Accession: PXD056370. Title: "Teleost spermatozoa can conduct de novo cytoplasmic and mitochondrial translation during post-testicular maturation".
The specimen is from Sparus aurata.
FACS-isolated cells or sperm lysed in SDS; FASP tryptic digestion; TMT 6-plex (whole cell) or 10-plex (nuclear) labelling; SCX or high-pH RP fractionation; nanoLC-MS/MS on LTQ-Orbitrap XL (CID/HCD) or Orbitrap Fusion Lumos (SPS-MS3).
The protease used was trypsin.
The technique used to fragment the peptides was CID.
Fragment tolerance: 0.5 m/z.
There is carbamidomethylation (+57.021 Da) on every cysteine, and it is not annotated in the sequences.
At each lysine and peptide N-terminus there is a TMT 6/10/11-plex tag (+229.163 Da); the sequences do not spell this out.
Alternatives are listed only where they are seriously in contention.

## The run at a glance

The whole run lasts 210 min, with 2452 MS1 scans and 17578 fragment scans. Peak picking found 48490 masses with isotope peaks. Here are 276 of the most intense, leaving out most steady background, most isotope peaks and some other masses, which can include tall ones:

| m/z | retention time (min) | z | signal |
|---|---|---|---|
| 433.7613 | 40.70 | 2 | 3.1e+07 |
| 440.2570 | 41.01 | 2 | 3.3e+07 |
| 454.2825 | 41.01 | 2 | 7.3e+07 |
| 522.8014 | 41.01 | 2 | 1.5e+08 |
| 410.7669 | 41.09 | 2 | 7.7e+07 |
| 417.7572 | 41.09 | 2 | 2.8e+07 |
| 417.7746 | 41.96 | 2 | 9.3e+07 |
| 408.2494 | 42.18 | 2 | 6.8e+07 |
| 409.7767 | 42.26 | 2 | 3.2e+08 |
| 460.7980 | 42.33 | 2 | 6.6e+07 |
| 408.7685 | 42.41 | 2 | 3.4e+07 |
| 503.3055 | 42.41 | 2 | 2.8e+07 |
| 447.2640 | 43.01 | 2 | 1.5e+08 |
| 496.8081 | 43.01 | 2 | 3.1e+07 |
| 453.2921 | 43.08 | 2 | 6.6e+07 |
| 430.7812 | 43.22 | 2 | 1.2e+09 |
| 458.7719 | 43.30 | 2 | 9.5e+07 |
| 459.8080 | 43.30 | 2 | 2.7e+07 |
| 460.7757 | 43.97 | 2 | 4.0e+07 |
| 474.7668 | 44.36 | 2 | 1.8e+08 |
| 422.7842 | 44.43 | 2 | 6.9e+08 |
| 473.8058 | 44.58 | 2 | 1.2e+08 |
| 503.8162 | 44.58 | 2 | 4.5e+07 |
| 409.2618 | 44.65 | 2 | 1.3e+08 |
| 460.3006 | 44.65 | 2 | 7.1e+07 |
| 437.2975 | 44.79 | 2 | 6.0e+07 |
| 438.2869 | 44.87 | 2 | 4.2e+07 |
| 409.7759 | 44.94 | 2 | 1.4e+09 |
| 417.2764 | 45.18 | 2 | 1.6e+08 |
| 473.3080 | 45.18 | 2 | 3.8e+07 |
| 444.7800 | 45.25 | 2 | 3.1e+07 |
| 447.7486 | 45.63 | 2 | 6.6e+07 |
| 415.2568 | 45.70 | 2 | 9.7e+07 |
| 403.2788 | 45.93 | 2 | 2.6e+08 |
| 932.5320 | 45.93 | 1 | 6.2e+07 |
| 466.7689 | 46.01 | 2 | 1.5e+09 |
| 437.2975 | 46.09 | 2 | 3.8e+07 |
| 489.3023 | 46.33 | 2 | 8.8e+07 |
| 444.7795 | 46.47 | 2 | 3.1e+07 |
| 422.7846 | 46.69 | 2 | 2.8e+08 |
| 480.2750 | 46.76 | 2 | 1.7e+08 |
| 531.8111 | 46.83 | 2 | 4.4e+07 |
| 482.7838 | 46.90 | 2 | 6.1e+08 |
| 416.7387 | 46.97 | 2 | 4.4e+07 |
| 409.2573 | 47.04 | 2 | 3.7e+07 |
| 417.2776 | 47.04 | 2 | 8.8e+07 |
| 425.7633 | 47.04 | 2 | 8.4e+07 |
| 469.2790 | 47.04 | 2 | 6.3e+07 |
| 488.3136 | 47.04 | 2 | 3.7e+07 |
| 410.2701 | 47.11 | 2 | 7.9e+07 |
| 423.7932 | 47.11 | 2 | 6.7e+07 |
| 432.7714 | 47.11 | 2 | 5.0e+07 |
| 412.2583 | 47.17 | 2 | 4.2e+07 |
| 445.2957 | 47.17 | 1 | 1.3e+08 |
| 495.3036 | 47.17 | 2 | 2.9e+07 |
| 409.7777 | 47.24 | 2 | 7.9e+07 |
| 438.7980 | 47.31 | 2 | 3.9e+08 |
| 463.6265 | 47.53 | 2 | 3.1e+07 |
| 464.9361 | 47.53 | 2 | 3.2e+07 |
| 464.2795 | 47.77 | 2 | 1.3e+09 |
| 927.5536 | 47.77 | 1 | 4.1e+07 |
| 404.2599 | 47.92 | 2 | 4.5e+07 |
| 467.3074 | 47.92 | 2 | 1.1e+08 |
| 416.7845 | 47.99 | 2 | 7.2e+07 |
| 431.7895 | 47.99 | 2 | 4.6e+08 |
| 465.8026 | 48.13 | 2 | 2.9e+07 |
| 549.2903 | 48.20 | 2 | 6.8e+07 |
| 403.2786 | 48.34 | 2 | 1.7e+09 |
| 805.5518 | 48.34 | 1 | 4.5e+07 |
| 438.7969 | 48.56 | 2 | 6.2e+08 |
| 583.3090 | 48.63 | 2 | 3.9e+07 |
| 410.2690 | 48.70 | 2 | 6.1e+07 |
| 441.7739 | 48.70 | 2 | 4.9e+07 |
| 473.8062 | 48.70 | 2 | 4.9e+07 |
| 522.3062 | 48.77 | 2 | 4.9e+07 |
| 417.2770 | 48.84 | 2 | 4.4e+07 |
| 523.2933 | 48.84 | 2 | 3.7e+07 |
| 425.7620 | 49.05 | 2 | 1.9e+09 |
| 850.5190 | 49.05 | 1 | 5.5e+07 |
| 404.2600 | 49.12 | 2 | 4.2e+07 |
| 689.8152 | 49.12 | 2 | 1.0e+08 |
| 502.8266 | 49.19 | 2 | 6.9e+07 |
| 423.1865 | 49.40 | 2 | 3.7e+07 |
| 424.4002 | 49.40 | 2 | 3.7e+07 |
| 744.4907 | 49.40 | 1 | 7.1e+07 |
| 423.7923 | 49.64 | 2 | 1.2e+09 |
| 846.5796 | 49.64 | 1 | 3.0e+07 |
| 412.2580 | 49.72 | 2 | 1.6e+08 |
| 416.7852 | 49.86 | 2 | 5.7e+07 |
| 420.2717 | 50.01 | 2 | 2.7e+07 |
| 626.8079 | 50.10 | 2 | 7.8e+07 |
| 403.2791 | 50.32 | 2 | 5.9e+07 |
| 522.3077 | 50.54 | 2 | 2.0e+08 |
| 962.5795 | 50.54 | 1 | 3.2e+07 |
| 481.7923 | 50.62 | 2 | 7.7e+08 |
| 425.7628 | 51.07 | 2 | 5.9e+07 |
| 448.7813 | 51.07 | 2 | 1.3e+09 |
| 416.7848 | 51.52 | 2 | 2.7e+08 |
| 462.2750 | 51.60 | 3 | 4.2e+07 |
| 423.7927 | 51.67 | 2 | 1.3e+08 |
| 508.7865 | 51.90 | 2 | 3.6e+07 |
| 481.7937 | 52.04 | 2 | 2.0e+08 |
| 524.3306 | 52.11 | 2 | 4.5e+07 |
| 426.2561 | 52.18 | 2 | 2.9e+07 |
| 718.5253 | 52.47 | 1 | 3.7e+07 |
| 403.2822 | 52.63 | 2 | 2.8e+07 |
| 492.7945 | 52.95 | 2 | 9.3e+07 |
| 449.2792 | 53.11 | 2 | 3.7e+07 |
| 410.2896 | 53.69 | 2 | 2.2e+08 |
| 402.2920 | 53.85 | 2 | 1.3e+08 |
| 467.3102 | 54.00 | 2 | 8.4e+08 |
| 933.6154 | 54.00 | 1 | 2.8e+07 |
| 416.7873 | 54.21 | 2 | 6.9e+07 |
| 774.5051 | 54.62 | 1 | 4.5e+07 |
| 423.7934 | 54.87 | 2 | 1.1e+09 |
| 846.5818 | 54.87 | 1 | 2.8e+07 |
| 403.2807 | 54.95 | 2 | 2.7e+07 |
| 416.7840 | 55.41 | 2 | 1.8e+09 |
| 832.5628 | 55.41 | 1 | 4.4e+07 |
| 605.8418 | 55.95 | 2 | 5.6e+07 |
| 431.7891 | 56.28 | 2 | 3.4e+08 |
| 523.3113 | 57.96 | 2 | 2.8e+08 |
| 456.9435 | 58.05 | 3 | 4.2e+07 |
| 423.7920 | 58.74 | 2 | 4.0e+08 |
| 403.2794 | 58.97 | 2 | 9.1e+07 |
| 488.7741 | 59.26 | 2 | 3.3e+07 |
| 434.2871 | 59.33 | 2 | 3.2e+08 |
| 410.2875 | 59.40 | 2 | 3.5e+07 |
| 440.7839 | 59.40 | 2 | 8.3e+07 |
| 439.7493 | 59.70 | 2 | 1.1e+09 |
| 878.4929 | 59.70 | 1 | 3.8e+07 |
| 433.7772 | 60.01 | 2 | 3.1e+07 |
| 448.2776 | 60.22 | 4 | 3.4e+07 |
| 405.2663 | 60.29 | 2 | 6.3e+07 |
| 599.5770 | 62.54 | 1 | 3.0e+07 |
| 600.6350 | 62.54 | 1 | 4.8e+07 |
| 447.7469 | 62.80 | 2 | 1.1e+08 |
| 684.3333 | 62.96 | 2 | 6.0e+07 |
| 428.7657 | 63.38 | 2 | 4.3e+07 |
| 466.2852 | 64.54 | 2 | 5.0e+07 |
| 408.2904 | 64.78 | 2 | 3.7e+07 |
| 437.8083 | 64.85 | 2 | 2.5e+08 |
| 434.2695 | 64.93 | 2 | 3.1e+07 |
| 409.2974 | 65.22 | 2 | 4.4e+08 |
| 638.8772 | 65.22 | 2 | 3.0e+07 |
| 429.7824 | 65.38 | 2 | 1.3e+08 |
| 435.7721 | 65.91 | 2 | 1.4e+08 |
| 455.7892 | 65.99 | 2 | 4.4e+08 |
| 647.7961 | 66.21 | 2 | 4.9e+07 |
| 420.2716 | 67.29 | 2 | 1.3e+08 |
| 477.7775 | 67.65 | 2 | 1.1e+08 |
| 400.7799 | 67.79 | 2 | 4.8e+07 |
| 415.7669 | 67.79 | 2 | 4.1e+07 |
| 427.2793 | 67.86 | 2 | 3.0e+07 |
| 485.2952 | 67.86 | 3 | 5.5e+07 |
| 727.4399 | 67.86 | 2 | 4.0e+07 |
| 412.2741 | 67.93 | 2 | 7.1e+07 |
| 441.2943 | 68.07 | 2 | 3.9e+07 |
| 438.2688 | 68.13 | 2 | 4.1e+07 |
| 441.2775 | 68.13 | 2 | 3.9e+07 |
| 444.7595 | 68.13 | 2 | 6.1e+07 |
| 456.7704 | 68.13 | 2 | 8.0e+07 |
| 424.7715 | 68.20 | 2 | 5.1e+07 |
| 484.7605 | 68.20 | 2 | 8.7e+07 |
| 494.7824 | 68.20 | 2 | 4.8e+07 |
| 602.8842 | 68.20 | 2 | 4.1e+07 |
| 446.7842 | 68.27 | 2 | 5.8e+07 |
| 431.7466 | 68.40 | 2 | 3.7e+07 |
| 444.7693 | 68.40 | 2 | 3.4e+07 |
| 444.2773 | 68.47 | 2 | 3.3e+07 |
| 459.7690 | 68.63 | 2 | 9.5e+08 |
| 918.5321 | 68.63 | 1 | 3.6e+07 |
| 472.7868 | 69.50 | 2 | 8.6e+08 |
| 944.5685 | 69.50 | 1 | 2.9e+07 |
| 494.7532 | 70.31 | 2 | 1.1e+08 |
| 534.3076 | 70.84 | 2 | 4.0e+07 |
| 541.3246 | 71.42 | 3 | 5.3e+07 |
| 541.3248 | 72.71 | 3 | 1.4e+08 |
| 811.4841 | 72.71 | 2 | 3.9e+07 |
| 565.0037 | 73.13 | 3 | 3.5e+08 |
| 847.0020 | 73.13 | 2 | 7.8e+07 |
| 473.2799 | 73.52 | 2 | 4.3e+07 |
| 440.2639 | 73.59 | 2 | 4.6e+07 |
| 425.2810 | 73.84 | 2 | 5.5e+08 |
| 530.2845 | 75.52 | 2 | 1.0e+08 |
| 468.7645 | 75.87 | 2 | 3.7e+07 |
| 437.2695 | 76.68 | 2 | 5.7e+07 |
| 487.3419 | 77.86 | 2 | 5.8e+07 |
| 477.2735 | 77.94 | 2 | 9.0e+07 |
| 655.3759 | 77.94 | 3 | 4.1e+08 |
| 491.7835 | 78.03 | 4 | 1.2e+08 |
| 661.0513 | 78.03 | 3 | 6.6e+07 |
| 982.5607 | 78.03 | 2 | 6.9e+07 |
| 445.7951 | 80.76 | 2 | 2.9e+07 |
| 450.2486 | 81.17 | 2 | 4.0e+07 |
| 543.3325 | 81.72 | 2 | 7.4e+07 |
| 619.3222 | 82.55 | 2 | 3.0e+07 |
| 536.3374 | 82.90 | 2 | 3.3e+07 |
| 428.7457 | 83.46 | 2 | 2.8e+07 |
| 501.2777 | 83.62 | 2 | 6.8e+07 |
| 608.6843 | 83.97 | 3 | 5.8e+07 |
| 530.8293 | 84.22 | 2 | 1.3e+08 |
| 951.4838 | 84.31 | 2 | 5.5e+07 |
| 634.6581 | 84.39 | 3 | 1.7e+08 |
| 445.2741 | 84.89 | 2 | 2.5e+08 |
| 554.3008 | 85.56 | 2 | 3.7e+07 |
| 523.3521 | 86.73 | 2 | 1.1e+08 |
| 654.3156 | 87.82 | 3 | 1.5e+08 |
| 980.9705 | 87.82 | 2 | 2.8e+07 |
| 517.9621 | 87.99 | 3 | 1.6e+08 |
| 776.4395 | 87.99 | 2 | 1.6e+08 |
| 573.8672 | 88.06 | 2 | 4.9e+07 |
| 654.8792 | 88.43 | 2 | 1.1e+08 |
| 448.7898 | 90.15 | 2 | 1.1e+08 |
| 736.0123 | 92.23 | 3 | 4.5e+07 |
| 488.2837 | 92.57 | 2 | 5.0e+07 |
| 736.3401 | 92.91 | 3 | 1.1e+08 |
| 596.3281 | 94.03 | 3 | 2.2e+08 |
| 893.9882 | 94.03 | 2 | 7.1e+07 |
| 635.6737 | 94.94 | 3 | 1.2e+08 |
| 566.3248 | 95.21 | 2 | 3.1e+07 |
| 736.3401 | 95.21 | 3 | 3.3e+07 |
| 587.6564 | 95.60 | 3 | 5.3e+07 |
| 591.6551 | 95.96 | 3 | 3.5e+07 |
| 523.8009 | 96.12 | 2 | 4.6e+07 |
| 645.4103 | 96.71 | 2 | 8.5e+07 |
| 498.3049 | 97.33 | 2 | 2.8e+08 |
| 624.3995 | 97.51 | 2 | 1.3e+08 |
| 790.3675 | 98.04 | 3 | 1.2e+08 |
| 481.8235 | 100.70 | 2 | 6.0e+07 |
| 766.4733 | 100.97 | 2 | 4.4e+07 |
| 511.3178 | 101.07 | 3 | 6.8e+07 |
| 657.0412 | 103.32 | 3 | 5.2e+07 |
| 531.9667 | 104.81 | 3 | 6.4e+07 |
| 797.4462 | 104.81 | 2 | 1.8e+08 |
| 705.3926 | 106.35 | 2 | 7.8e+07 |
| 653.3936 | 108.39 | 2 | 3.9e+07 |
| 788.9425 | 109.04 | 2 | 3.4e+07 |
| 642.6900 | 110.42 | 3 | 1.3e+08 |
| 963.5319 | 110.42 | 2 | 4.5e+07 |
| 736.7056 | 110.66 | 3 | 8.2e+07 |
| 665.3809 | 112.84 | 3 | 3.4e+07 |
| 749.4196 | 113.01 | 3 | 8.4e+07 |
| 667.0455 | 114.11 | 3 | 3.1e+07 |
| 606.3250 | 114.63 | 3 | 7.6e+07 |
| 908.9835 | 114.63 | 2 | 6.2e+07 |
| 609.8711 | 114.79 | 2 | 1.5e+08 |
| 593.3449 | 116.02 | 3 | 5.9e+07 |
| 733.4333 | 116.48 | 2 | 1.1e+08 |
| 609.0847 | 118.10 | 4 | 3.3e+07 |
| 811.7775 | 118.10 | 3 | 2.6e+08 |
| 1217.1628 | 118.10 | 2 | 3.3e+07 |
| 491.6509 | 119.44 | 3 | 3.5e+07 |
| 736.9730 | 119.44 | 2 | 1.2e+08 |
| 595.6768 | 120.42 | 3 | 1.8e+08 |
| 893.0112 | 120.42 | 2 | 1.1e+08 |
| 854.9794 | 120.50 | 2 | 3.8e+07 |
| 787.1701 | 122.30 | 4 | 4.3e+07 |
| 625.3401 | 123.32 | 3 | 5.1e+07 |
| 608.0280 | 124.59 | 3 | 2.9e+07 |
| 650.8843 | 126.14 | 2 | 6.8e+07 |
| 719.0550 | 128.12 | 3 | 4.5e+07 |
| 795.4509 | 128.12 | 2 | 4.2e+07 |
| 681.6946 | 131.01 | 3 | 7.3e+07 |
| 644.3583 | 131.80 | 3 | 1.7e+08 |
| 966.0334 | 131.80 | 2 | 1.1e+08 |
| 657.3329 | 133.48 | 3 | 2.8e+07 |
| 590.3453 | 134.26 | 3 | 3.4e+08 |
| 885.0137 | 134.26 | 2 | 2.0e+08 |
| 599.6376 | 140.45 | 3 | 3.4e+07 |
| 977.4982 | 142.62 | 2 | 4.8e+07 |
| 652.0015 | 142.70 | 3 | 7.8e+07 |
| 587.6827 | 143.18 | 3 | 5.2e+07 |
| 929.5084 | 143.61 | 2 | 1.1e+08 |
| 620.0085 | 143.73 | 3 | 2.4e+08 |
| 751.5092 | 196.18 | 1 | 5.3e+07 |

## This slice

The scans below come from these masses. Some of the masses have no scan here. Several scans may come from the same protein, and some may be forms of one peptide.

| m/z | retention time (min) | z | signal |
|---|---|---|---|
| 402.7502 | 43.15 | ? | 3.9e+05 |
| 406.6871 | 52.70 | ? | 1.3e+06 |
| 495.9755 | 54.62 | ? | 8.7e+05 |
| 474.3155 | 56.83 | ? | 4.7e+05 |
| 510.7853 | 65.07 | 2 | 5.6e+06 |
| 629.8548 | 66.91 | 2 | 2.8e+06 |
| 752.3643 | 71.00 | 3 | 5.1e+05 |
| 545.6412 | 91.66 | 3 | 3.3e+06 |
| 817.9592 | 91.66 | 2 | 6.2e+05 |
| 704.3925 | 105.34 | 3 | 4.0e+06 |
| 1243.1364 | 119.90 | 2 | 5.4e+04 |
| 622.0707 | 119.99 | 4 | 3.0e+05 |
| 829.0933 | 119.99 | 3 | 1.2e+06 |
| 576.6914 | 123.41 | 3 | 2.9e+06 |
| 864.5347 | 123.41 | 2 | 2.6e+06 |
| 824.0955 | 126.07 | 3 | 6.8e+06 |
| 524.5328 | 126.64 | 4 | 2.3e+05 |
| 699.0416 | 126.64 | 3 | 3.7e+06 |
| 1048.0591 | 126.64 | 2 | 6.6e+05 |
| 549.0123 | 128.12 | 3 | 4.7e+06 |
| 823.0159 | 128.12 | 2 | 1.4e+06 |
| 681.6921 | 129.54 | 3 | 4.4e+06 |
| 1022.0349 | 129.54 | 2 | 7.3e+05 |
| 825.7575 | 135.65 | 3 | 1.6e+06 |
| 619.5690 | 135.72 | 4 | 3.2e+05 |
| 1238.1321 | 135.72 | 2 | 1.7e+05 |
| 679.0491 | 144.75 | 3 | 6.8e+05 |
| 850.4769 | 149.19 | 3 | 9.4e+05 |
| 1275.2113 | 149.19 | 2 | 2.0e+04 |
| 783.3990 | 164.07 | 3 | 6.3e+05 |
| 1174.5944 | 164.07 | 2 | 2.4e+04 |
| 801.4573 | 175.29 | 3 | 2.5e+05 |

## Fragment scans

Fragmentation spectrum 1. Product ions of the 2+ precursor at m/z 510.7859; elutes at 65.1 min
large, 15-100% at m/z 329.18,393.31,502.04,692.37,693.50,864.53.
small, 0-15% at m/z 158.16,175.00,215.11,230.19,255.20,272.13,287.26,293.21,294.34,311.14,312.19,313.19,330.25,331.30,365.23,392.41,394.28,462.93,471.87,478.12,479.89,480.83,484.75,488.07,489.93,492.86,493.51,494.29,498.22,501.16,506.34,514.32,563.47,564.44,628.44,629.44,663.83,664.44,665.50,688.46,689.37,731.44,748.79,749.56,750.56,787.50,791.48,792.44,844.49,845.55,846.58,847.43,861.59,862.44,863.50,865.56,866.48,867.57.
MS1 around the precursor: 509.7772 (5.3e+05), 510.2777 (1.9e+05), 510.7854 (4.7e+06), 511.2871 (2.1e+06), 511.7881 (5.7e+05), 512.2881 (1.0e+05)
What each peak is:
175.00,y1 +R
272.13,y2 +P
329.18,y3 +G
628.44,y6 +LGE
393.31,b1 +Y
506.34,b2 +L
563.47,b3 +G
692.37,b4 +E
749.56,b5 +G
255.20,y2-NH3
312.19,y3-NH3
731.44,b5-H2O
365.23,a1
664.44,a4
502.04,p-H2O²⁺
394.28,b1 isotope
564.44,b3 isotope
629.44,y6 isotope
693.50,b4 isotope
750.56,b5 isotope
Sequence: YLGEGPR (confidence 80%); alternatively another sequence or form (confidence 20%)
Protein: 26S proteasome regulatory subunit 6B (PSMC4, A0A671Y2M8), if the peptide is right

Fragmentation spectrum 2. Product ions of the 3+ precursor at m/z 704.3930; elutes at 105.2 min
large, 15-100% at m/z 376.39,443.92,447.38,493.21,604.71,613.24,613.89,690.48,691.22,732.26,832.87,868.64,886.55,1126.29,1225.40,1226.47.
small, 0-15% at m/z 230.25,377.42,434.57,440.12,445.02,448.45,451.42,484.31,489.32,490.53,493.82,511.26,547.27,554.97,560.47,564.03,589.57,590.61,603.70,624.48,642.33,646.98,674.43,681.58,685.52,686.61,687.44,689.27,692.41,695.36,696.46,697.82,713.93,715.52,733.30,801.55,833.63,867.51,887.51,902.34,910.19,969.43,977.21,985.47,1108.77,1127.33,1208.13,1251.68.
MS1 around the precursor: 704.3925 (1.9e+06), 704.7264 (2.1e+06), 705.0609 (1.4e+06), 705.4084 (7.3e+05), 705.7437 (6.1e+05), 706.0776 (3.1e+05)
What each peak is: -
Sequence: unassigned

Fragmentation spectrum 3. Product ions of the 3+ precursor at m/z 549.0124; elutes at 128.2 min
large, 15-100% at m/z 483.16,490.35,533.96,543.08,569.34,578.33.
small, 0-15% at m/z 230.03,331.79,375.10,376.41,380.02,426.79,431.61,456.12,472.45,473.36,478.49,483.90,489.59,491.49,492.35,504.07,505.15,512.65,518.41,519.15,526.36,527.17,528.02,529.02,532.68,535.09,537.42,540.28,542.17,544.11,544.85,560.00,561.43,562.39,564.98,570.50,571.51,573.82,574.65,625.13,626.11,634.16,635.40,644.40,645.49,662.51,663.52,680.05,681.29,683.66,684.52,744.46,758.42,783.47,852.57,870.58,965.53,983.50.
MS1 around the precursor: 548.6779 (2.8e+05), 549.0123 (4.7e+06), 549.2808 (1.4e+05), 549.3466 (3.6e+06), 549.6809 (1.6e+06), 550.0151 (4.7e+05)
What each peak is:
376.41,y1 +K
490.35,y2 +N
561.43,y3 +A
662.51,y4 +T
331.79,y4²⁺
870.58,b6
492.35,b7²⁺ +I
578.33,b9²⁺ +TA
635.40,b10²⁺ +N
473.36,y2-NH3
852.57,b6-H2O
533.96,b8-H2O²⁺
569.34,b9-H2O²⁺
491.49,y2 isotope
562.39,y3 isotope
663.52,y4 isotope
Sequence: VLELVSITANK (confidence 98%)
Protein: Serine hydroxymethyltransferase (SHMT2, A0A671XUY7)

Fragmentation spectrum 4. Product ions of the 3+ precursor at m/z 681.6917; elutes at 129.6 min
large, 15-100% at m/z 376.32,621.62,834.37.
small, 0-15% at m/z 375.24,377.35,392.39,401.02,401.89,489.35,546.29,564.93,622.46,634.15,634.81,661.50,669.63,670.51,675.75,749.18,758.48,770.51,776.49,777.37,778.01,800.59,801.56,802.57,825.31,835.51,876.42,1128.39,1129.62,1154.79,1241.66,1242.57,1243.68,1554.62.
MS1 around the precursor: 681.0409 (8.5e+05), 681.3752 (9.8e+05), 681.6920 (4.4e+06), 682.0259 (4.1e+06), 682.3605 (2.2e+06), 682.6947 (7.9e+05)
What each peak is:
376.32,y1 +K
489.35,y2 +L
546.29,y3 +G
777.37,b5
876.42,b6 +V
634.81,b9²⁺ +YDI
1554.62,b12 +DDG
778.01,b12²⁺
834.37,b13²⁺ +L
825.31,b13-H2O²⁺
675.75,p-H2O³⁺
377.35,y1 isotope
Sequence: AVFDDVYDIDDGLK (confidence 99%)
Protein: WD repeat-containing protein 76 (wdr76, A0A671WLA5)

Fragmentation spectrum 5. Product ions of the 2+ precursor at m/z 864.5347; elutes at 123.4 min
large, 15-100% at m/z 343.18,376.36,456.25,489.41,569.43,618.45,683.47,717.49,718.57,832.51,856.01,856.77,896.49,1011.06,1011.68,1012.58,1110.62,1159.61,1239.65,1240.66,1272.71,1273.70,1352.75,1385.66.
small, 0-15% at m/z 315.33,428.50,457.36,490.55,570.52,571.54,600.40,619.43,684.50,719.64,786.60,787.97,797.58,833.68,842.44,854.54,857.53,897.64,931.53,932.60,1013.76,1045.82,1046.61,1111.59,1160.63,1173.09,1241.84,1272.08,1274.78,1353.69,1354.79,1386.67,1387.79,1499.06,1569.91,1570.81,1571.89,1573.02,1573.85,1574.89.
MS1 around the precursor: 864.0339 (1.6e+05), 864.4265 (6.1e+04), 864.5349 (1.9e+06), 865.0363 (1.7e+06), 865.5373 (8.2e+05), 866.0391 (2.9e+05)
What each peak is:
376.36,y1 +K
489.41,y2 +L
618.45,y3 +E
717.49,y4 +V
832.51,y5 +D
931.53,y6 +V
1159.61,y8 +NN
1272.71,y9 +L
1385.66,y10 +I
343.18,b1 +L
456.25,b2 +I
569.43,b3 +L
683.47,b4 +N
797.58,b5 +N
896.49,b6 +V
1011.68,b7 +D
1110.62,b8 +V
1239.65,b9 +E
1352.75,b10 +L
600.40,y3-H2O
315.33,a1
457.36,b2 isotope
490.55,y2 isotope
570.52,b3 isotope
619.43,y3 isotope
684.50,b4 isotope
718.57,y4 isotope
833.68,y5 isotope
897.64,b6 isotope
932.60,y6 isotope
1012.58,b7 isotope
1111.59,b8 isotope
1160.63,y8 isotope
1240.66,b9 isotope
1273.70,y9 isotope
1353.69,b10 isotope
1386.67,y10 isotope
Sequence: LILNNVDVELK (confidence 99%)
Protein: Isocitrate dehydrogenase [NADP] (IDH2, A0A671XGY4)

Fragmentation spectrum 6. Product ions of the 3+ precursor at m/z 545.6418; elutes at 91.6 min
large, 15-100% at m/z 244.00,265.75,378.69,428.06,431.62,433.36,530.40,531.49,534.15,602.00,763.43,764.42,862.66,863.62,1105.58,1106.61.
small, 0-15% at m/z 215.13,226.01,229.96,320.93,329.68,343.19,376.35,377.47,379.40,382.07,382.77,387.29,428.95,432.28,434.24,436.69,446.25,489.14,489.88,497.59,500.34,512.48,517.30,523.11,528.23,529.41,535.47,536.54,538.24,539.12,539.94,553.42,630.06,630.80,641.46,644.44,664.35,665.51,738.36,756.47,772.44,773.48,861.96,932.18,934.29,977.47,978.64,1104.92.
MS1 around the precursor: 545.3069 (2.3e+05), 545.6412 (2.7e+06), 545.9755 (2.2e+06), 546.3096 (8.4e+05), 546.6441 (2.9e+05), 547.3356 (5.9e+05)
What each peak is:
376.35,y1 +K
433.36,y2 +G
530.40,y3 +P
265.75,y3²⁺
773.48,y5 +DQ
387.29,y5²⁺
517.30,b3 +ATD
664.35,b4 +F
763.43,b5 +V
862.66,b6 +V
431.62,b6²⁺
977.47,b7 +D
1105.58,b8 +Q
553.42,b8²⁺
602.00,b9²⁺ +P
641.46,y4-NH3
756.47,y5-NH3
539.94,p-H2O³⁺
377.47,y1 isotope
434.24,y2 isotope
531.49,y3 isotope
665.51,b4 isotope
764.42,b5 isotope
863.62,b6 isotope
978.64,b7 isotope
1106.61,b8 isotope
Sequence: ATDFVVDQPGK (confidence 99%)
Protein: Isocitrate dehydrogenase [NADP] (IDH2, A0A671XGY4)

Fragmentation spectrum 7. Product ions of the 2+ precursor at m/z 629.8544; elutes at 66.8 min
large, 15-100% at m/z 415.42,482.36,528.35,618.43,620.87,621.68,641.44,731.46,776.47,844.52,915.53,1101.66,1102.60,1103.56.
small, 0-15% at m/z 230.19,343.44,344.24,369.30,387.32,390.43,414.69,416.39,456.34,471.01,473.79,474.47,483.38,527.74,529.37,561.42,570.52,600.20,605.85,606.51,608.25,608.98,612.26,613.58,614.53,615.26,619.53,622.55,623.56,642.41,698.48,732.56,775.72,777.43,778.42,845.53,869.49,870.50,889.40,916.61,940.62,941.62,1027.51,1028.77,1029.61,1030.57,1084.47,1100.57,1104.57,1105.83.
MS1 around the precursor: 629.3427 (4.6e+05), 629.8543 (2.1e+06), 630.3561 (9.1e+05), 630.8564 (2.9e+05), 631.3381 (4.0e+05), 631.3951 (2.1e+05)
What each peak is:
561.42,y6
618.43,y7 +G
731.46,y8 +L
844.52,y9 +L
915.53,y10 +A
344.24,b1 +N
415.42,b2 +A
528.35,b3 +L
641.44,b4 +L
698.48,b5 +G
869.49,b7 +GN
940.62,b8 +A
1027.51,b9 +S
387.32,a2
620.87,p-H2O²⁺
416.39,b2 isotope
529.37,b3 isotope
619.53,y7 isotope
642.41,b4 isotope
732.56,y8 isotope
845.53,y9 isotope
870.50,b7 isotope
916.61,y10 isotope
941.62,b8 isotope
Sequence: NALLGGNASGR (confidence 99%)
Protein: WD repeat-containing protein 76 (wdr76, A0A671WLA5)

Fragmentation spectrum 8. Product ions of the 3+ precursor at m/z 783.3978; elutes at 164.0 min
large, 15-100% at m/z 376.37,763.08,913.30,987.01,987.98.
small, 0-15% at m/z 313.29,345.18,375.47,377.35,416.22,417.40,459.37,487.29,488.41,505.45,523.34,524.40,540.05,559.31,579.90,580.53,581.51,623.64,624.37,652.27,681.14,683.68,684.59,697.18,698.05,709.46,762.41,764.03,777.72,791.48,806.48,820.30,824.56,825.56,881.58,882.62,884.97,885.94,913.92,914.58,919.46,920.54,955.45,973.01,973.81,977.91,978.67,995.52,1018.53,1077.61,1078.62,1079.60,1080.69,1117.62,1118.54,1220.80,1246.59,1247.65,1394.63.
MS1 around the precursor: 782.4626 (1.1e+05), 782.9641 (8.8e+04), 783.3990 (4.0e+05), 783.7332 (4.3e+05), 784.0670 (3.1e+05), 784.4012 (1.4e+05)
What each peak is:
376.37,y1 +K
523.34,y2 +F
580.53,y3 +G
709.46,y4 +E
824.56,y5 +D
1018.53,b7
1117.62,b8 +V
1246.59,b9 +E
763.08,b11²⁺ +FM
884.97,b13²⁺ +DE
913.30,b14²⁺ +G
987.01,b15²⁺ +F
777.72,p-H2O³⁺
377.35,y1 isotope
524.40,y2 isotope
581.51,y3 isotope
825.56,y5 isotope
1118.54,b8 isotope
1247.65,b9 isotope
Sequence: EADFVQVVEFMDEGFK (confidence 99%)
Protein: Serine hydroxymethyltransferase (SHMT2, A0A671XUY7)

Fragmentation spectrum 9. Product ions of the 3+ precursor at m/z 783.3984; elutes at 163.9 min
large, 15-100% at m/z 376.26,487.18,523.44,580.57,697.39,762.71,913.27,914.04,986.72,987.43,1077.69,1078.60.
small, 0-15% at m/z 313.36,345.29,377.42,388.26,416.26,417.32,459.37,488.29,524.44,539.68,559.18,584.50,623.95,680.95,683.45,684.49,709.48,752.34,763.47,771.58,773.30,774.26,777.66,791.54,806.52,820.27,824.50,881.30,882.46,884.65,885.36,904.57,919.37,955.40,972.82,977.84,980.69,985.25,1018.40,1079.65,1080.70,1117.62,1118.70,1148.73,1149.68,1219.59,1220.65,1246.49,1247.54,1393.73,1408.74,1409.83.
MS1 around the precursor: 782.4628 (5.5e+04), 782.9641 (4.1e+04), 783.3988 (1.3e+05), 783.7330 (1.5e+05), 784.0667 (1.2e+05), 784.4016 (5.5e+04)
The same precursor as scan 8 and at about the same time. Recurring here: that scan's b13²⁺, b14²⁺, b15²⁺, y1, y2, y3, y4 and y5.
What each peak is:
376.26,y1 +K
523.44,y2 +F
580.57,y3 +G
709.48,y4 +E
824.50,y5 +D
955.40,y6 +M
791.54,b5
919.37,b6 +Q
1018.40,b7 +V
1117.62,b8 +V
623.95,b9²⁺ +E
1393.73,b10 +F
697.39,b10²⁺
762.71,b11²⁺ +M
885.36,b13²⁺ +DE
913.27,b14²⁺ +G
987.43,b15²⁺ +F
806.52,y5-H2O
904.57,b14-H2O²⁺
777.66,p-H2O³⁺
377.42,y1 isotope
524.44,y2 isotope
1118.70,b8 isotope
Sequence: EADFVQVVEFMDEGFK (confidence 99%)
Protein: Serine hydroxymethyltransferase (SHMT2, A0A671XUY7)

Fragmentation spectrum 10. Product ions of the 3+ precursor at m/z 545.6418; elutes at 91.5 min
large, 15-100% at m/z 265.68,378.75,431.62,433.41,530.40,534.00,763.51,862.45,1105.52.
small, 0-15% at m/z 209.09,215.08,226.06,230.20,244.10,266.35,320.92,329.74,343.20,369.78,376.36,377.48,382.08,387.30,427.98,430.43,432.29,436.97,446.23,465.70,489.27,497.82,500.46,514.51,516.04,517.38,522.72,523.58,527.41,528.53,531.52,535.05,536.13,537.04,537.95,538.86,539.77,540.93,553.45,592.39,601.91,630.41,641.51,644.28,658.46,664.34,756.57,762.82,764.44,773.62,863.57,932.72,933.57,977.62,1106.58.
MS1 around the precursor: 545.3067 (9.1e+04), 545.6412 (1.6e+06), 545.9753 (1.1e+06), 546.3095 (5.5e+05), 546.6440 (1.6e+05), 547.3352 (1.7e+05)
The same precursor as scan 6 and at about the same time. The peaks in common include scan 6's b8²⁺, b9²⁺, y1, y2, y3, y3²⁺, y5 and y5²⁺.
What each peak is:
376.36,y1 +K
433.41,y2 +G
530.40,y3 +P
265.68,y3²⁺
658.46,y4 +Q
329.74,y4²⁺
773.62,y5 +D
387.30,y5²⁺
436.97,y6²⁺ +V
517.38,b3 +ATD
664.34,b4 +F
763.51,b5 +V
862.45,b6 +V
431.62,b6²⁺
977.62,b7 +D
1105.52,b8 +Q
553.45,b8²⁺
601.91,b9²⁺ +P
630.41,b10²⁺ +G
427.98,y6-H2O²⁺
489.27,b7²⁺ or a3
377.48,y1 isotope
531.52,y3 isotope
764.44,b5 isotope
863.57,b6 isotope
1106.58,b8 isotope
Sequence: ATDFVVDQPGK (confidence 99%)
Protein: Isocitrate dehydrogenase [NADP] (IDH2, A0A671XGY4)

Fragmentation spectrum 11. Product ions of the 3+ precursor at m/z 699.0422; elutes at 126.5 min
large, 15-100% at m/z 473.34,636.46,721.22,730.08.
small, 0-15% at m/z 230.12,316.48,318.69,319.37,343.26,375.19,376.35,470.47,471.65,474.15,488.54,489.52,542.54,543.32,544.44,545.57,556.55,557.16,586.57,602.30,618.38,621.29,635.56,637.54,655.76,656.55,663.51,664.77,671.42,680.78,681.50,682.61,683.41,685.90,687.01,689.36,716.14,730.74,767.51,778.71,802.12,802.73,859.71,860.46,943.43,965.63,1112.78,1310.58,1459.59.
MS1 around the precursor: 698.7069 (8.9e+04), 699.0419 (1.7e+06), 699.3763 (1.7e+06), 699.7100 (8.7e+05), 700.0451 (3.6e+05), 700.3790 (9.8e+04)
What each peak is:
376.35,y1 +K
636.46,y3 +PY
318.69,y3²⁺
965.63,b7
621.29,b9²⁺ +FE
664.77,b10²⁺ +S
730.08,b11²⁺ +M
860.46,b13²⁺ +PY
655.76,b10-H2O²⁺
721.22,b11-H2O²⁺
473.34,a3
637.54,y3 isotope
Sequence: ISATSIYFESMPYK (confidence 99%)
Protein: Serine hydroxymethyltransferase (SHMT2, A0A671XUY7)

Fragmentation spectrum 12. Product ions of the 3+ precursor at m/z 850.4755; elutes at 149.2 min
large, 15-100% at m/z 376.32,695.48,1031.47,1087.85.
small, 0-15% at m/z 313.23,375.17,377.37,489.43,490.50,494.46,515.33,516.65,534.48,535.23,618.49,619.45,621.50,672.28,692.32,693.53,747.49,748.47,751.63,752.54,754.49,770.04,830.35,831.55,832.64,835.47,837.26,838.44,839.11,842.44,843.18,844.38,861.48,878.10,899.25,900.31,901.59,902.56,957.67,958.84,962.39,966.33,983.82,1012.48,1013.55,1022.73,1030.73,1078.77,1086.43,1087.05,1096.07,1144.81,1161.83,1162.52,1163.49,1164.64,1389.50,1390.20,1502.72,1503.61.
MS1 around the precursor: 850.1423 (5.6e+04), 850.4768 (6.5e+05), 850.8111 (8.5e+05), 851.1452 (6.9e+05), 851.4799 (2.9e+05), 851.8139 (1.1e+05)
What each peak is:
376.32,y1 +K
489.43,y2 +L
618.49,y3 +E
748.47,b4
861.48,b5 +L
695.48,b10²⁺
1087.85,b17²⁺
831.55,y5-NH3
957.67,b15-H2O²⁺
1030.73,y16-H2O²⁺ or y7-NH3
1031.47,b16²⁺ or b7-H2O
377.37,y1 isotope
490.50,y2 isotope
619.45,y3 isotope
832.64,y5-NH3 isotope
Sequence: NQEFLTSINLLQATEELK (confidence 99%)
Protein: WD repeat-containing protein 76 (wdr76, A0A671WLA5)

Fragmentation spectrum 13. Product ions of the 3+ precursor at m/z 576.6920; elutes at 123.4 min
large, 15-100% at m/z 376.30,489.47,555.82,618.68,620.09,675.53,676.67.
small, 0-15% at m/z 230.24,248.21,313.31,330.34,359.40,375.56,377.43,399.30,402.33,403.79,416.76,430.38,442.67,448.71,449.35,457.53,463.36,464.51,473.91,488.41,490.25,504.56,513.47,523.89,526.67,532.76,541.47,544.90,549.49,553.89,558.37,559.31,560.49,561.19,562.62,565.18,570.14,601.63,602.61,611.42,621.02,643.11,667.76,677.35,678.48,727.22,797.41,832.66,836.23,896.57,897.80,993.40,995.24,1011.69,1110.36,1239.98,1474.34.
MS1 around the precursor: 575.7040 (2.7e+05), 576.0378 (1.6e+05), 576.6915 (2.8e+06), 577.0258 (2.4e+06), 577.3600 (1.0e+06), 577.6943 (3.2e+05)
Same neutral mass as scan 5, at another charge and at about the same time. The peaks in common include scan 5's b6, b7, y1, y2, y3 and y5.
What each peak is:
376.30,y1 +K
489.47,y2 +L
618.68,y3 +E
832.66,y5 +DV
416.76,y5²⁺
399.30,b5²⁺
896.57,b6 +V
1011.69,b7 +D
555.82,b8²⁺ +V
620.09,b9²⁺ +E
676.67,b10²⁺ +L
611.42,b9-H2O²⁺
377.43,y1 isotope
Sequence: LILNNVDVELK (confidence 99%)
Protein: Isocitrate dehydrogenase [NADP] (IDH2, A0A671XGY4)

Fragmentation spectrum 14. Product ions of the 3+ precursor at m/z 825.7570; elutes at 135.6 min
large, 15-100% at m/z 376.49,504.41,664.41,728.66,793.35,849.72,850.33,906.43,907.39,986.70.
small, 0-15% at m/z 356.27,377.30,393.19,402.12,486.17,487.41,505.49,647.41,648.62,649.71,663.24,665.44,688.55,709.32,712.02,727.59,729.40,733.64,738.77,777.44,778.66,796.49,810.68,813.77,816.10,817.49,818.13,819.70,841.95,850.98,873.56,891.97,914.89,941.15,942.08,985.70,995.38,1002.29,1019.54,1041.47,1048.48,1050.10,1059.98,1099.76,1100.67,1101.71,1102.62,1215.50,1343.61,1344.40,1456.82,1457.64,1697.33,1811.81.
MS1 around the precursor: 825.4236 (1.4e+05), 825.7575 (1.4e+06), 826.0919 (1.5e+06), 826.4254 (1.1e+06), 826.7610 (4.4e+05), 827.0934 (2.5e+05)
What each peak is:
376.49,y1 +K
504.41,y2 +Q
664.41,y3 +C
777.44,y4 +L
1019.54,y6 +EL
1100.67,b8
1343.61,b10 +DQ
1456.82,b11 +I
793.35,b12²⁺ +E
849.72,b13²⁺ +L
1811.81,b14 +L
906.43,b14²⁺
986.70,b15²⁺ +C
647.41,y3-NH3
377.30,y1 isotope
505.49,y2 isotope
665.44,y3 isotope
1101.71,b8 isotope
1457.64,b11 isotope
Sequence: YYGGAEMVDQIELLCQK (confidence 99%)
Protein: Serine hydroxymethyltransferase (SHMT2, A0A671XUY7)

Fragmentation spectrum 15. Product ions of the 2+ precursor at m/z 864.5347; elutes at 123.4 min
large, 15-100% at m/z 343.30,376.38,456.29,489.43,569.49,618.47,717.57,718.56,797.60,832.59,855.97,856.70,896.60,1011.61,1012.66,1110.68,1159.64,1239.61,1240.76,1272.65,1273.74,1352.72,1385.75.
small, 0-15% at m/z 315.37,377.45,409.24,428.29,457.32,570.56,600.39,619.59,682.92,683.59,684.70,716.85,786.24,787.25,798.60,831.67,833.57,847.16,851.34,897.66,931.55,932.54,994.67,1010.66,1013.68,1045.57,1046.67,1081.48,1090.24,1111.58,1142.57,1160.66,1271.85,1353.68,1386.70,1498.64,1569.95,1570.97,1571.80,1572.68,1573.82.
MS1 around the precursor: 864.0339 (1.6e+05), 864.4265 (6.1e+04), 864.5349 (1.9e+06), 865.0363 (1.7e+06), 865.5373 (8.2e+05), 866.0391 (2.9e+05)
Same precursor as scan 5 and at about the same time. Recurring here: scan 5's y2, y3, y4, y5, y6, y8, y9 and y10.
What each peak is:
376.38,y1 +K
489.43,y2 +L
618.47,y3 +E
717.57,y4 +V
832.59,y5 +D
931.55,y6 +V
1045.57,y7 +N
1159.64,y8 +N
1272.65,y9 +L
1385.75,y10 +I
343.30,b1 +L
456.29,b2 +I
569.49,b3 +L
683.59,b4 +N
797.60,b5 +N
896.60,b6 +V
1011.61,b7 +D
1110.68,b8 +V
1239.61,b9 +E
1352.72,b10 +L
600.39,y3-H2O
1142.57,y8-NH3
994.67,b7-NH3
315.37,a1
428.29,a2
855.97,p-H2O²⁺
377.45,y1 isotope
457.32,b2 isotope
570.56,b3 isotope
619.59,y3 isotope
684.70,b4 isotope
718.56,y4 isotope
798.60,b5 isotope
833.57,y5 isotope
897.66,b6 isotope
932.54,y6 isotope
1012.66,b7 isotope
1046.67,y7 isotope
1111.58,b8 isotope
1160.66,y8 isotope
1240.76,b9 isotope
1273.74,y9 isotope
1353.68,b10 isotope
1386.70,y10 isotope
Sequence: LILNNVDVELK (confidence 99%)
Protein: Isocitrate dehydrogenase [NADP] (IDH2, A0A671XGY4)

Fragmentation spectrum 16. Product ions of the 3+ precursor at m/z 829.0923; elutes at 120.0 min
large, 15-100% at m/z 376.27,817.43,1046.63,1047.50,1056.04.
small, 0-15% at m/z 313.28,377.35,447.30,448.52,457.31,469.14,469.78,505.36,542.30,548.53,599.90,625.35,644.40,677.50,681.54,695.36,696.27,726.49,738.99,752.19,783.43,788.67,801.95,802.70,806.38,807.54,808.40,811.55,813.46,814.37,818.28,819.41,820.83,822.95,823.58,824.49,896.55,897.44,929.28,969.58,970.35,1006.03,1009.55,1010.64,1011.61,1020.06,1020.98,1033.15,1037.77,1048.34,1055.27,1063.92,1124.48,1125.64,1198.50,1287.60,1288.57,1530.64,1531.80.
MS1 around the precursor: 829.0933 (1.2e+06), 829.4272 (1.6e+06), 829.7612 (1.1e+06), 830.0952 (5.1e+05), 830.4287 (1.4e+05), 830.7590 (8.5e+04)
What each peak is:
376.27,y1 +K
447.30,y2 +A
695.36,y4 +M(+15.99)T
824.49,y5 +E
542.30,y7²⁺ +QM
599.90,y8²⁺ +D
738.99,y10²⁺ +DY
457.31,b2 +LN
625.35,b4 +PA
726.49,b5 +T
783.43,b6 +G
896.55,b7 +L
1009.55,b8 +I
1287.60,b10 +DY
644.40,b10²⁺
969.58,b15²⁺
1020.06,b16²⁺ +T
1055.27,b17²⁺ +A
806.38,y5-H2O
1006.03,y16-H2O²⁺
1046.63,b17-H2O²⁺
377.35,y1 isotope
696.27,y4 isotope
807.54,y5-H2O isotope
897.44,b7 isotope
1288.57,b10 isotope
Sequence: LNPATGLIDYDQMEM(+15.99)TAK (confidence 98%)
Protein: Serine hydroxymethyltransferase (SHMT2, A0A671XUY7)

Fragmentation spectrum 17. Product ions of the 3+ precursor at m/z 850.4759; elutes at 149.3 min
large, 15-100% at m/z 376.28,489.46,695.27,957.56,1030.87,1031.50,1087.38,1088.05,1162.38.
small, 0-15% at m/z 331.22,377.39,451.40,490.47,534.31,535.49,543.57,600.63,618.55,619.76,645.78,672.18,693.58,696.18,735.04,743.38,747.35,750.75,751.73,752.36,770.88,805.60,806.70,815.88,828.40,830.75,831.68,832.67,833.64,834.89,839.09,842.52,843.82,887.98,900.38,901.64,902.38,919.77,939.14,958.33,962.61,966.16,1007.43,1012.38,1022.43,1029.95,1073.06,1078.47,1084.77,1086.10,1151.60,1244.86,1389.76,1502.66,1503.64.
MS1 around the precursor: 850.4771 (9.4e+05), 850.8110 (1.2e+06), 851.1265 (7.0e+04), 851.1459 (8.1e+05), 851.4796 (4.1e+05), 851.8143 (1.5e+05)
Same precursor as scan 12 and at about the same time. The peaks in common include that scan's b17²⁺, y1, y2 and y3.
What each peak is:
376.28,y1 +K
489.46,y2 +L
618.55,y3 +E
919.77,y6 +ATE
750.75,y11²⁺
962.61,b6
1389.76,b10
1087.38,b17²⁺
831.68,y5-NH3
842.52,b13-H2O²⁺
957.56,b15-H2O²⁺
1022.43,b16-H2O²⁺
901.64,y14²⁺ or y6-H2O
1030.87,y16-H2O²⁺ or b16²⁺
377.39,y1 isotope
490.47,y2 isotope
Sequence: NQEFLTSINLLQATEELK (confidence 99%)
Protein: WD repeat-containing protein 76 (wdr76, A0A671WLA5)

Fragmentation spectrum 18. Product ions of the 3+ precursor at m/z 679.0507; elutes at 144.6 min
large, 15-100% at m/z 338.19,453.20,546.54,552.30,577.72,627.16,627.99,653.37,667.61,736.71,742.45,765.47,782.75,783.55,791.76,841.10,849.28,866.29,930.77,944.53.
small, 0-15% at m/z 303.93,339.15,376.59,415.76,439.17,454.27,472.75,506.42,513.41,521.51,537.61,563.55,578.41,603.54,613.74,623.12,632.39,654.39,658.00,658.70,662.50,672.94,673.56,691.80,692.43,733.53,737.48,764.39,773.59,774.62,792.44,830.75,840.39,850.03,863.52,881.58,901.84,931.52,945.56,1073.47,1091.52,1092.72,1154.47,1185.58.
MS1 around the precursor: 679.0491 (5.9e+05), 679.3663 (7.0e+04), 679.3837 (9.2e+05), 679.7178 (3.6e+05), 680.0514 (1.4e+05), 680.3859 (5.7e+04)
What each peak is:
338.19,y2 +YR
453.20,y3 +D
552.30,y4 +V
653.37,y5 +T
881.58,y7 +VE
1091.52,y9 +PL
546.54,y9²⁺
603.54,y10²⁺ +N
513.41,b3 +ALV
773.59,b5 +LF
944.53,b7 +GN
521.51,b8²⁺ +P
627.16,b10²⁺ +LV
691.80,b11²⁺ +E
742.45,b12²⁺ +T
791.76,b13²⁺ +V
764.39,y6-H2O
863.52,y7-H2O
733.53,b12-H2O²⁺
454.27,y3 isotope
654.39,y5 isotope
774.62,b5 isotope
945.56,b7 isotope
Sequence: ALVLFGNPLVETVDYR (confidence 99%)
Protein: Leucine-rich repeat-containing protein 23 (lrrc23, A0A671UQ73)

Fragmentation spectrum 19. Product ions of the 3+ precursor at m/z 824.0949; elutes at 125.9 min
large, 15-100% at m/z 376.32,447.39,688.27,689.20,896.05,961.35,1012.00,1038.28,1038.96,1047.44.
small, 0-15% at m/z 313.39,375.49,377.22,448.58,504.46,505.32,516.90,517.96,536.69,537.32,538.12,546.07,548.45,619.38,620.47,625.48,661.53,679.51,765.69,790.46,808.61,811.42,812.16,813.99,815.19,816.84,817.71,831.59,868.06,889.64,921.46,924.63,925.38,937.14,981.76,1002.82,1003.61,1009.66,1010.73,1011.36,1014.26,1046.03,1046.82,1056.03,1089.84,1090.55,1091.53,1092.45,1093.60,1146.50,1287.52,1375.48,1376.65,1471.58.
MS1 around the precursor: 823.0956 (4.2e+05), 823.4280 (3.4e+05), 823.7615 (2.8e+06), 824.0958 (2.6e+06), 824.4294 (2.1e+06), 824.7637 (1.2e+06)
What each peak is:
376.32,y1 +K
447.39,y2 +A
548.45,y3 +T
679.51,y4 +M
808.61,y5 +E
625.48,b4
1009.66,b8
831.59,b13²⁺
896.05,b14²⁺ +E
961.35,b15²⁺ +M
1012.00,b16²⁺ +T
1047.44,b17²⁺ +A
790.46,y5-H2O
537.32,b3-NH3
1002.82,b16-H2O²⁺
1038.96,b17-H2O²⁺
981.76,a8
817.71,p-H2O³⁺
377.22,y1 isotope
448.58,y2 isotope
538.12,b3-NH3 isotope
1010.73,b8 isotope
Sequence: LNPATGLIDYDQMEMTAK at M+1 (confidence 99%)
Protein: Serine hydroxymethyltransferase (SHMT2, A0A671XUY7)

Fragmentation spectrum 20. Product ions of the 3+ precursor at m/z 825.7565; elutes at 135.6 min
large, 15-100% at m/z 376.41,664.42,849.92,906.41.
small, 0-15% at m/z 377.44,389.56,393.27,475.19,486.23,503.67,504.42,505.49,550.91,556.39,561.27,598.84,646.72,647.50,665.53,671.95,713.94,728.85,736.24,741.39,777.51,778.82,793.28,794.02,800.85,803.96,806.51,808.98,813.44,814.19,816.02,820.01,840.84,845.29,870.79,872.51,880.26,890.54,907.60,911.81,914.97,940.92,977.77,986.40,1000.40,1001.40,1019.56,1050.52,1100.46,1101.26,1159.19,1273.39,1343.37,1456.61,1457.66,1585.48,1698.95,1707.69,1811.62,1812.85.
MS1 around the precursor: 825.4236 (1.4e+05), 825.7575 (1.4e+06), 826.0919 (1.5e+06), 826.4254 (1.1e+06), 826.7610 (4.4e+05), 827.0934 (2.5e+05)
The same precursor as scan 14 and at about the same time. Shared peaks include scan 14's b13²⁺, b14²⁺, b15²⁺, y1, y2, y3, y4 and y6.
What each peak is:
376.41,y1 +K
504.42,y2 +Q
664.42,y3 +C
777.51,y4 +L
890.54,y5 +L
1019.56,y6 +E
1100.46,b8
550.91,b8²⁺
728.85,b11²⁺ +DQI
793.28,b12²⁺ +E
1698.95,b13 +L
849.92,b13²⁺
906.41,b14²⁺ +L
986.40,b15²⁺ +C
1050.52,b16²⁺ +Q
820.01,p-H2O³⁺
377.44,y1 isotope
505.49,y2 isotope
665.53,y3 isotope
Sequence: YYGGAEMVDQIELLCQK (confidence 99%)
Protein: Serine hydroxymethyltransferase (SHMT2, A0A671XUY7)

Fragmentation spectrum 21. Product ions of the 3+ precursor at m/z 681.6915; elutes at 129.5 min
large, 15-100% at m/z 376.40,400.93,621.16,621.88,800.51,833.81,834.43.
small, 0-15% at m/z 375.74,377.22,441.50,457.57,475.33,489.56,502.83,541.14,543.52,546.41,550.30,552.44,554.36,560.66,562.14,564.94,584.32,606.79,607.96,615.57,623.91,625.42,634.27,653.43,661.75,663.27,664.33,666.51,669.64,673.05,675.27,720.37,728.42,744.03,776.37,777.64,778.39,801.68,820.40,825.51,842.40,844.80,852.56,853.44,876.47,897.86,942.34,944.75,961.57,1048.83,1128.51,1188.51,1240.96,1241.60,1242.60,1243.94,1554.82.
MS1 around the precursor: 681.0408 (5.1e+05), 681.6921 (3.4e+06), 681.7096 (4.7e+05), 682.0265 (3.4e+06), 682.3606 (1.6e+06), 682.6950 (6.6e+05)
Same precursor as scan 4 and at about the same time. Recurring here: that scan's b6, b12, b13²⁺, y1 and y3.
What each peak is:
376.40,y1 +K
546.41,y3 +GL
776.37,y5 +DD
502.83,y7²⁺ +DI
584.32,y8²⁺ +Y
876.47,b6
1554.82,b12
834.43,b13²⁺ +L
634.27,b9²⁺ or y9²⁺
777.64,b5 or b12²⁺
377.22,y1 isotope
Sequence: AVFDDVYDIDDGLK (confidence 90%)
Protein: WD repeat-containing protein 76 (wdr76, A0A671WLA5)

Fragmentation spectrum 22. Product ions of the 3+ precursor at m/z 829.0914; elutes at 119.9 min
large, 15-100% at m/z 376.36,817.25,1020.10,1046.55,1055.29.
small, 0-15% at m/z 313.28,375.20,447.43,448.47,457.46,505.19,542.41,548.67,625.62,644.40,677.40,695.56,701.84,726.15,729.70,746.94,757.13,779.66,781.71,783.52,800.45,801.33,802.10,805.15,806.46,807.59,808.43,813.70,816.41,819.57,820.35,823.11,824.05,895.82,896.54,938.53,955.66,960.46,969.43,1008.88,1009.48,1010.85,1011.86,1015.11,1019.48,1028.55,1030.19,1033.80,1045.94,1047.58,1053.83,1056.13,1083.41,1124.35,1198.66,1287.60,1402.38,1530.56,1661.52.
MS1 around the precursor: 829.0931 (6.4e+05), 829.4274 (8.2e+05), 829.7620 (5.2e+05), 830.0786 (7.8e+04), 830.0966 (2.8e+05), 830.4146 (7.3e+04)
The same precursor as scan 16 and at about the same time. The peaks in common include that scan's b10, b10²⁺, b15²⁺, b16²⁺, b17²⁺, y1, y2 and y4.
What each peak is:
376.36,y1 +K
447.43,y2 +A
695.56,y4 +M(+15.99)T
955.66,y6 +ME
1083.41,y7 +Q
1198.66,y8 +D
1015.11,y16²⁺
457.46,b2 +LN
625.62,b4 +PA
783.52,b6 +TG
896.54,b7 +L
1009.48,b8 +I
1287.60,b10 +DY
644.40,b10²⁺
969.43,b15²⁺
1020.10,b16²⁺ +T
1055.29,b17²⁺ +A
677.40,y4-H2O
806.46,y5-H2O
757.13,b12-H2O²⁺
1010.85,b16-H2O²⁺
1046.55,b17-H2O²⁺
448.47,y2 isotope
807.59,y5-H2O isotope
Sequence: LNPATGLIDYDQMEM(+15.99)TAK (confidence 98%)
Protein: Serine hydroxymethyltransferase (SHMT2, A0A671XUY7)

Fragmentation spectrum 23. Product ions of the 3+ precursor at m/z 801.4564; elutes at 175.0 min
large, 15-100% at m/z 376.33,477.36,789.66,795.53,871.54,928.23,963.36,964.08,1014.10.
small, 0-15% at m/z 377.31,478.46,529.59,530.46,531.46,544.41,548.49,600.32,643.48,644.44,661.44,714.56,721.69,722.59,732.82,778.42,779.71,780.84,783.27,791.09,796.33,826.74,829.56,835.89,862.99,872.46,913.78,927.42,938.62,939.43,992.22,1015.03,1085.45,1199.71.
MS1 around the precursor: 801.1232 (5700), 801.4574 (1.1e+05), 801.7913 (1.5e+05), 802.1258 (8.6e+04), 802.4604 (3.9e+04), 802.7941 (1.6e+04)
What each peak is:
376.33,y1 +K
477.36,y2 +T
548.49,y3 +A
789.66,y12²⁺
778.42,b12²⁺
835.89,b13²⁺ +D
871.54,b14²⁺ +A
928.23,b15²⁺ +I
963.36,b16²⁺ +A
1014.10,b17²⁺ +T
530.46,y3-H2O
643.48,y4-H2O
795.53,p-H2O³⁺
377.31,y1 isotope
478.46,y2 isotope
644.44,y4-H2O isotope
Sequence: ENAPAIIFIDEIDAIATK (confidence 99%)
Protein: 26S proteasome regulatory subunit 6B (PSMC4, A0A671Y2M8)

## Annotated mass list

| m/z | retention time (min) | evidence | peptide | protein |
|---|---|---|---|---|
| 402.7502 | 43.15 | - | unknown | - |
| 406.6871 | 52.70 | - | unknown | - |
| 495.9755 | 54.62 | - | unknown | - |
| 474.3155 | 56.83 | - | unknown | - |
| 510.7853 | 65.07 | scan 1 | YLGEGPR (uncertain) | PSMC4, if the peptide is right |
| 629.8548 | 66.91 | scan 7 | NALLGGNASGR | wdr76 |
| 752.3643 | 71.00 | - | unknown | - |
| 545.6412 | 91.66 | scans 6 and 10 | ATDFVVDQPGK | IDH2 |
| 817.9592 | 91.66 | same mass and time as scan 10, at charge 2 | ATDFVVDQPGK | IDH2 |
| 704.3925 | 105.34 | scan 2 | unknown | - |
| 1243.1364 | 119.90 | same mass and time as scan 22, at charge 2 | LNPATGLIDYDQMEM(+15.99)TAK | SHMT2 |
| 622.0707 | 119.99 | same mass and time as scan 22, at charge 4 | LNPATGLIDYDQMEM(+15.99)TAK | SHMT2 |
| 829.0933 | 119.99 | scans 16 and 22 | LNPATGLIDYDQMEM(+15.99)TAK | SHMT2 |
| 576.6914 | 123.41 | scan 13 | LILNNVDVELK | IDH2 |
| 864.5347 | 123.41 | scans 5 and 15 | LILNNVDVELK | IDH2 |
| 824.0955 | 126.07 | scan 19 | LNPATGLIDYDQMEMTAK at M+1 | SHMT2 |
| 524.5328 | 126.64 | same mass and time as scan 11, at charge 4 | ISATSIYFESMPYK | SHMT2 |
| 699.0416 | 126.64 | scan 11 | ISATSIYFESMPYK | SHMT2 |
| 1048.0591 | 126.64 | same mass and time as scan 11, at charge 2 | ISATSIYFESMPYK | SHMT2 |
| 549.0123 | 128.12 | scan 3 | VLELVSITANK | SHMT2 |
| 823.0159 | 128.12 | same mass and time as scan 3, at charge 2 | VLELVSITANK | SHMT2 |
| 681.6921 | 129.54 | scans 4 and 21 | AVFDDVYDIDDGLK | wdr76 |
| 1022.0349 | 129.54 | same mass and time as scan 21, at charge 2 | AVFDDVYDIDDGLK | wdr76 |
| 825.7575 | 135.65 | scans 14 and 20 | YYGGAEMVDQIELLCQK | SHMT2 |
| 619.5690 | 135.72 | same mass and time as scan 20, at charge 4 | YYGGAEMVDQIELLCQK | SHMT2 |
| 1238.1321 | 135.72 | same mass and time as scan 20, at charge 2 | YYGGAEMVDQIELLCQK | SHMT2 |
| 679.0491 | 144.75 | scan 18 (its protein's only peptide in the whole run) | ALVLFGNPLVETVDYR | lrrc23 (rests on one peptide) |
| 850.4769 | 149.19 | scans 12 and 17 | NQEFLTSINLLQATEELK | wdr76 |
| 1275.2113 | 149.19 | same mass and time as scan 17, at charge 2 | NQEFLTSINLLQATEELK | wdr76 |
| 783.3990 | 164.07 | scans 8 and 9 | EADFVQVVEFMDEGFK | SHMT2 |
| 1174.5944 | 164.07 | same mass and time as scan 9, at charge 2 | EADFVQVVEFMDEGFK | SHMT2 |
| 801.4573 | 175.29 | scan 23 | ENAPAIIFIDEIDAIATK | PSMC4 |

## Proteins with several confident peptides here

- Scans 3, 8, 9, 11, 14, 16, 19, 20 and 22: 5 peptides of Serine hydroxymethyltransferase (SHMT2, A0A671XUY7). These scans cover residues 119-135, 197-228, 412-422 and 451-466 of its 517 residues.
- Scans 4, 7, 12, 17 and 21: 3 peptides of WD repeat-containing protein 76 (wdr76, A0A671WLA5). These scans cover residues 105-122, 322-335 and 535-545 of its 551 residues.
- Scans 5, 6, 10, 13 and 15: 2 peptides of Isocitrate dehydrogenase [NADP] (IDH2, A0A671XGY4). These scans cover residues 70-80 and 181-191 of its 451 residues.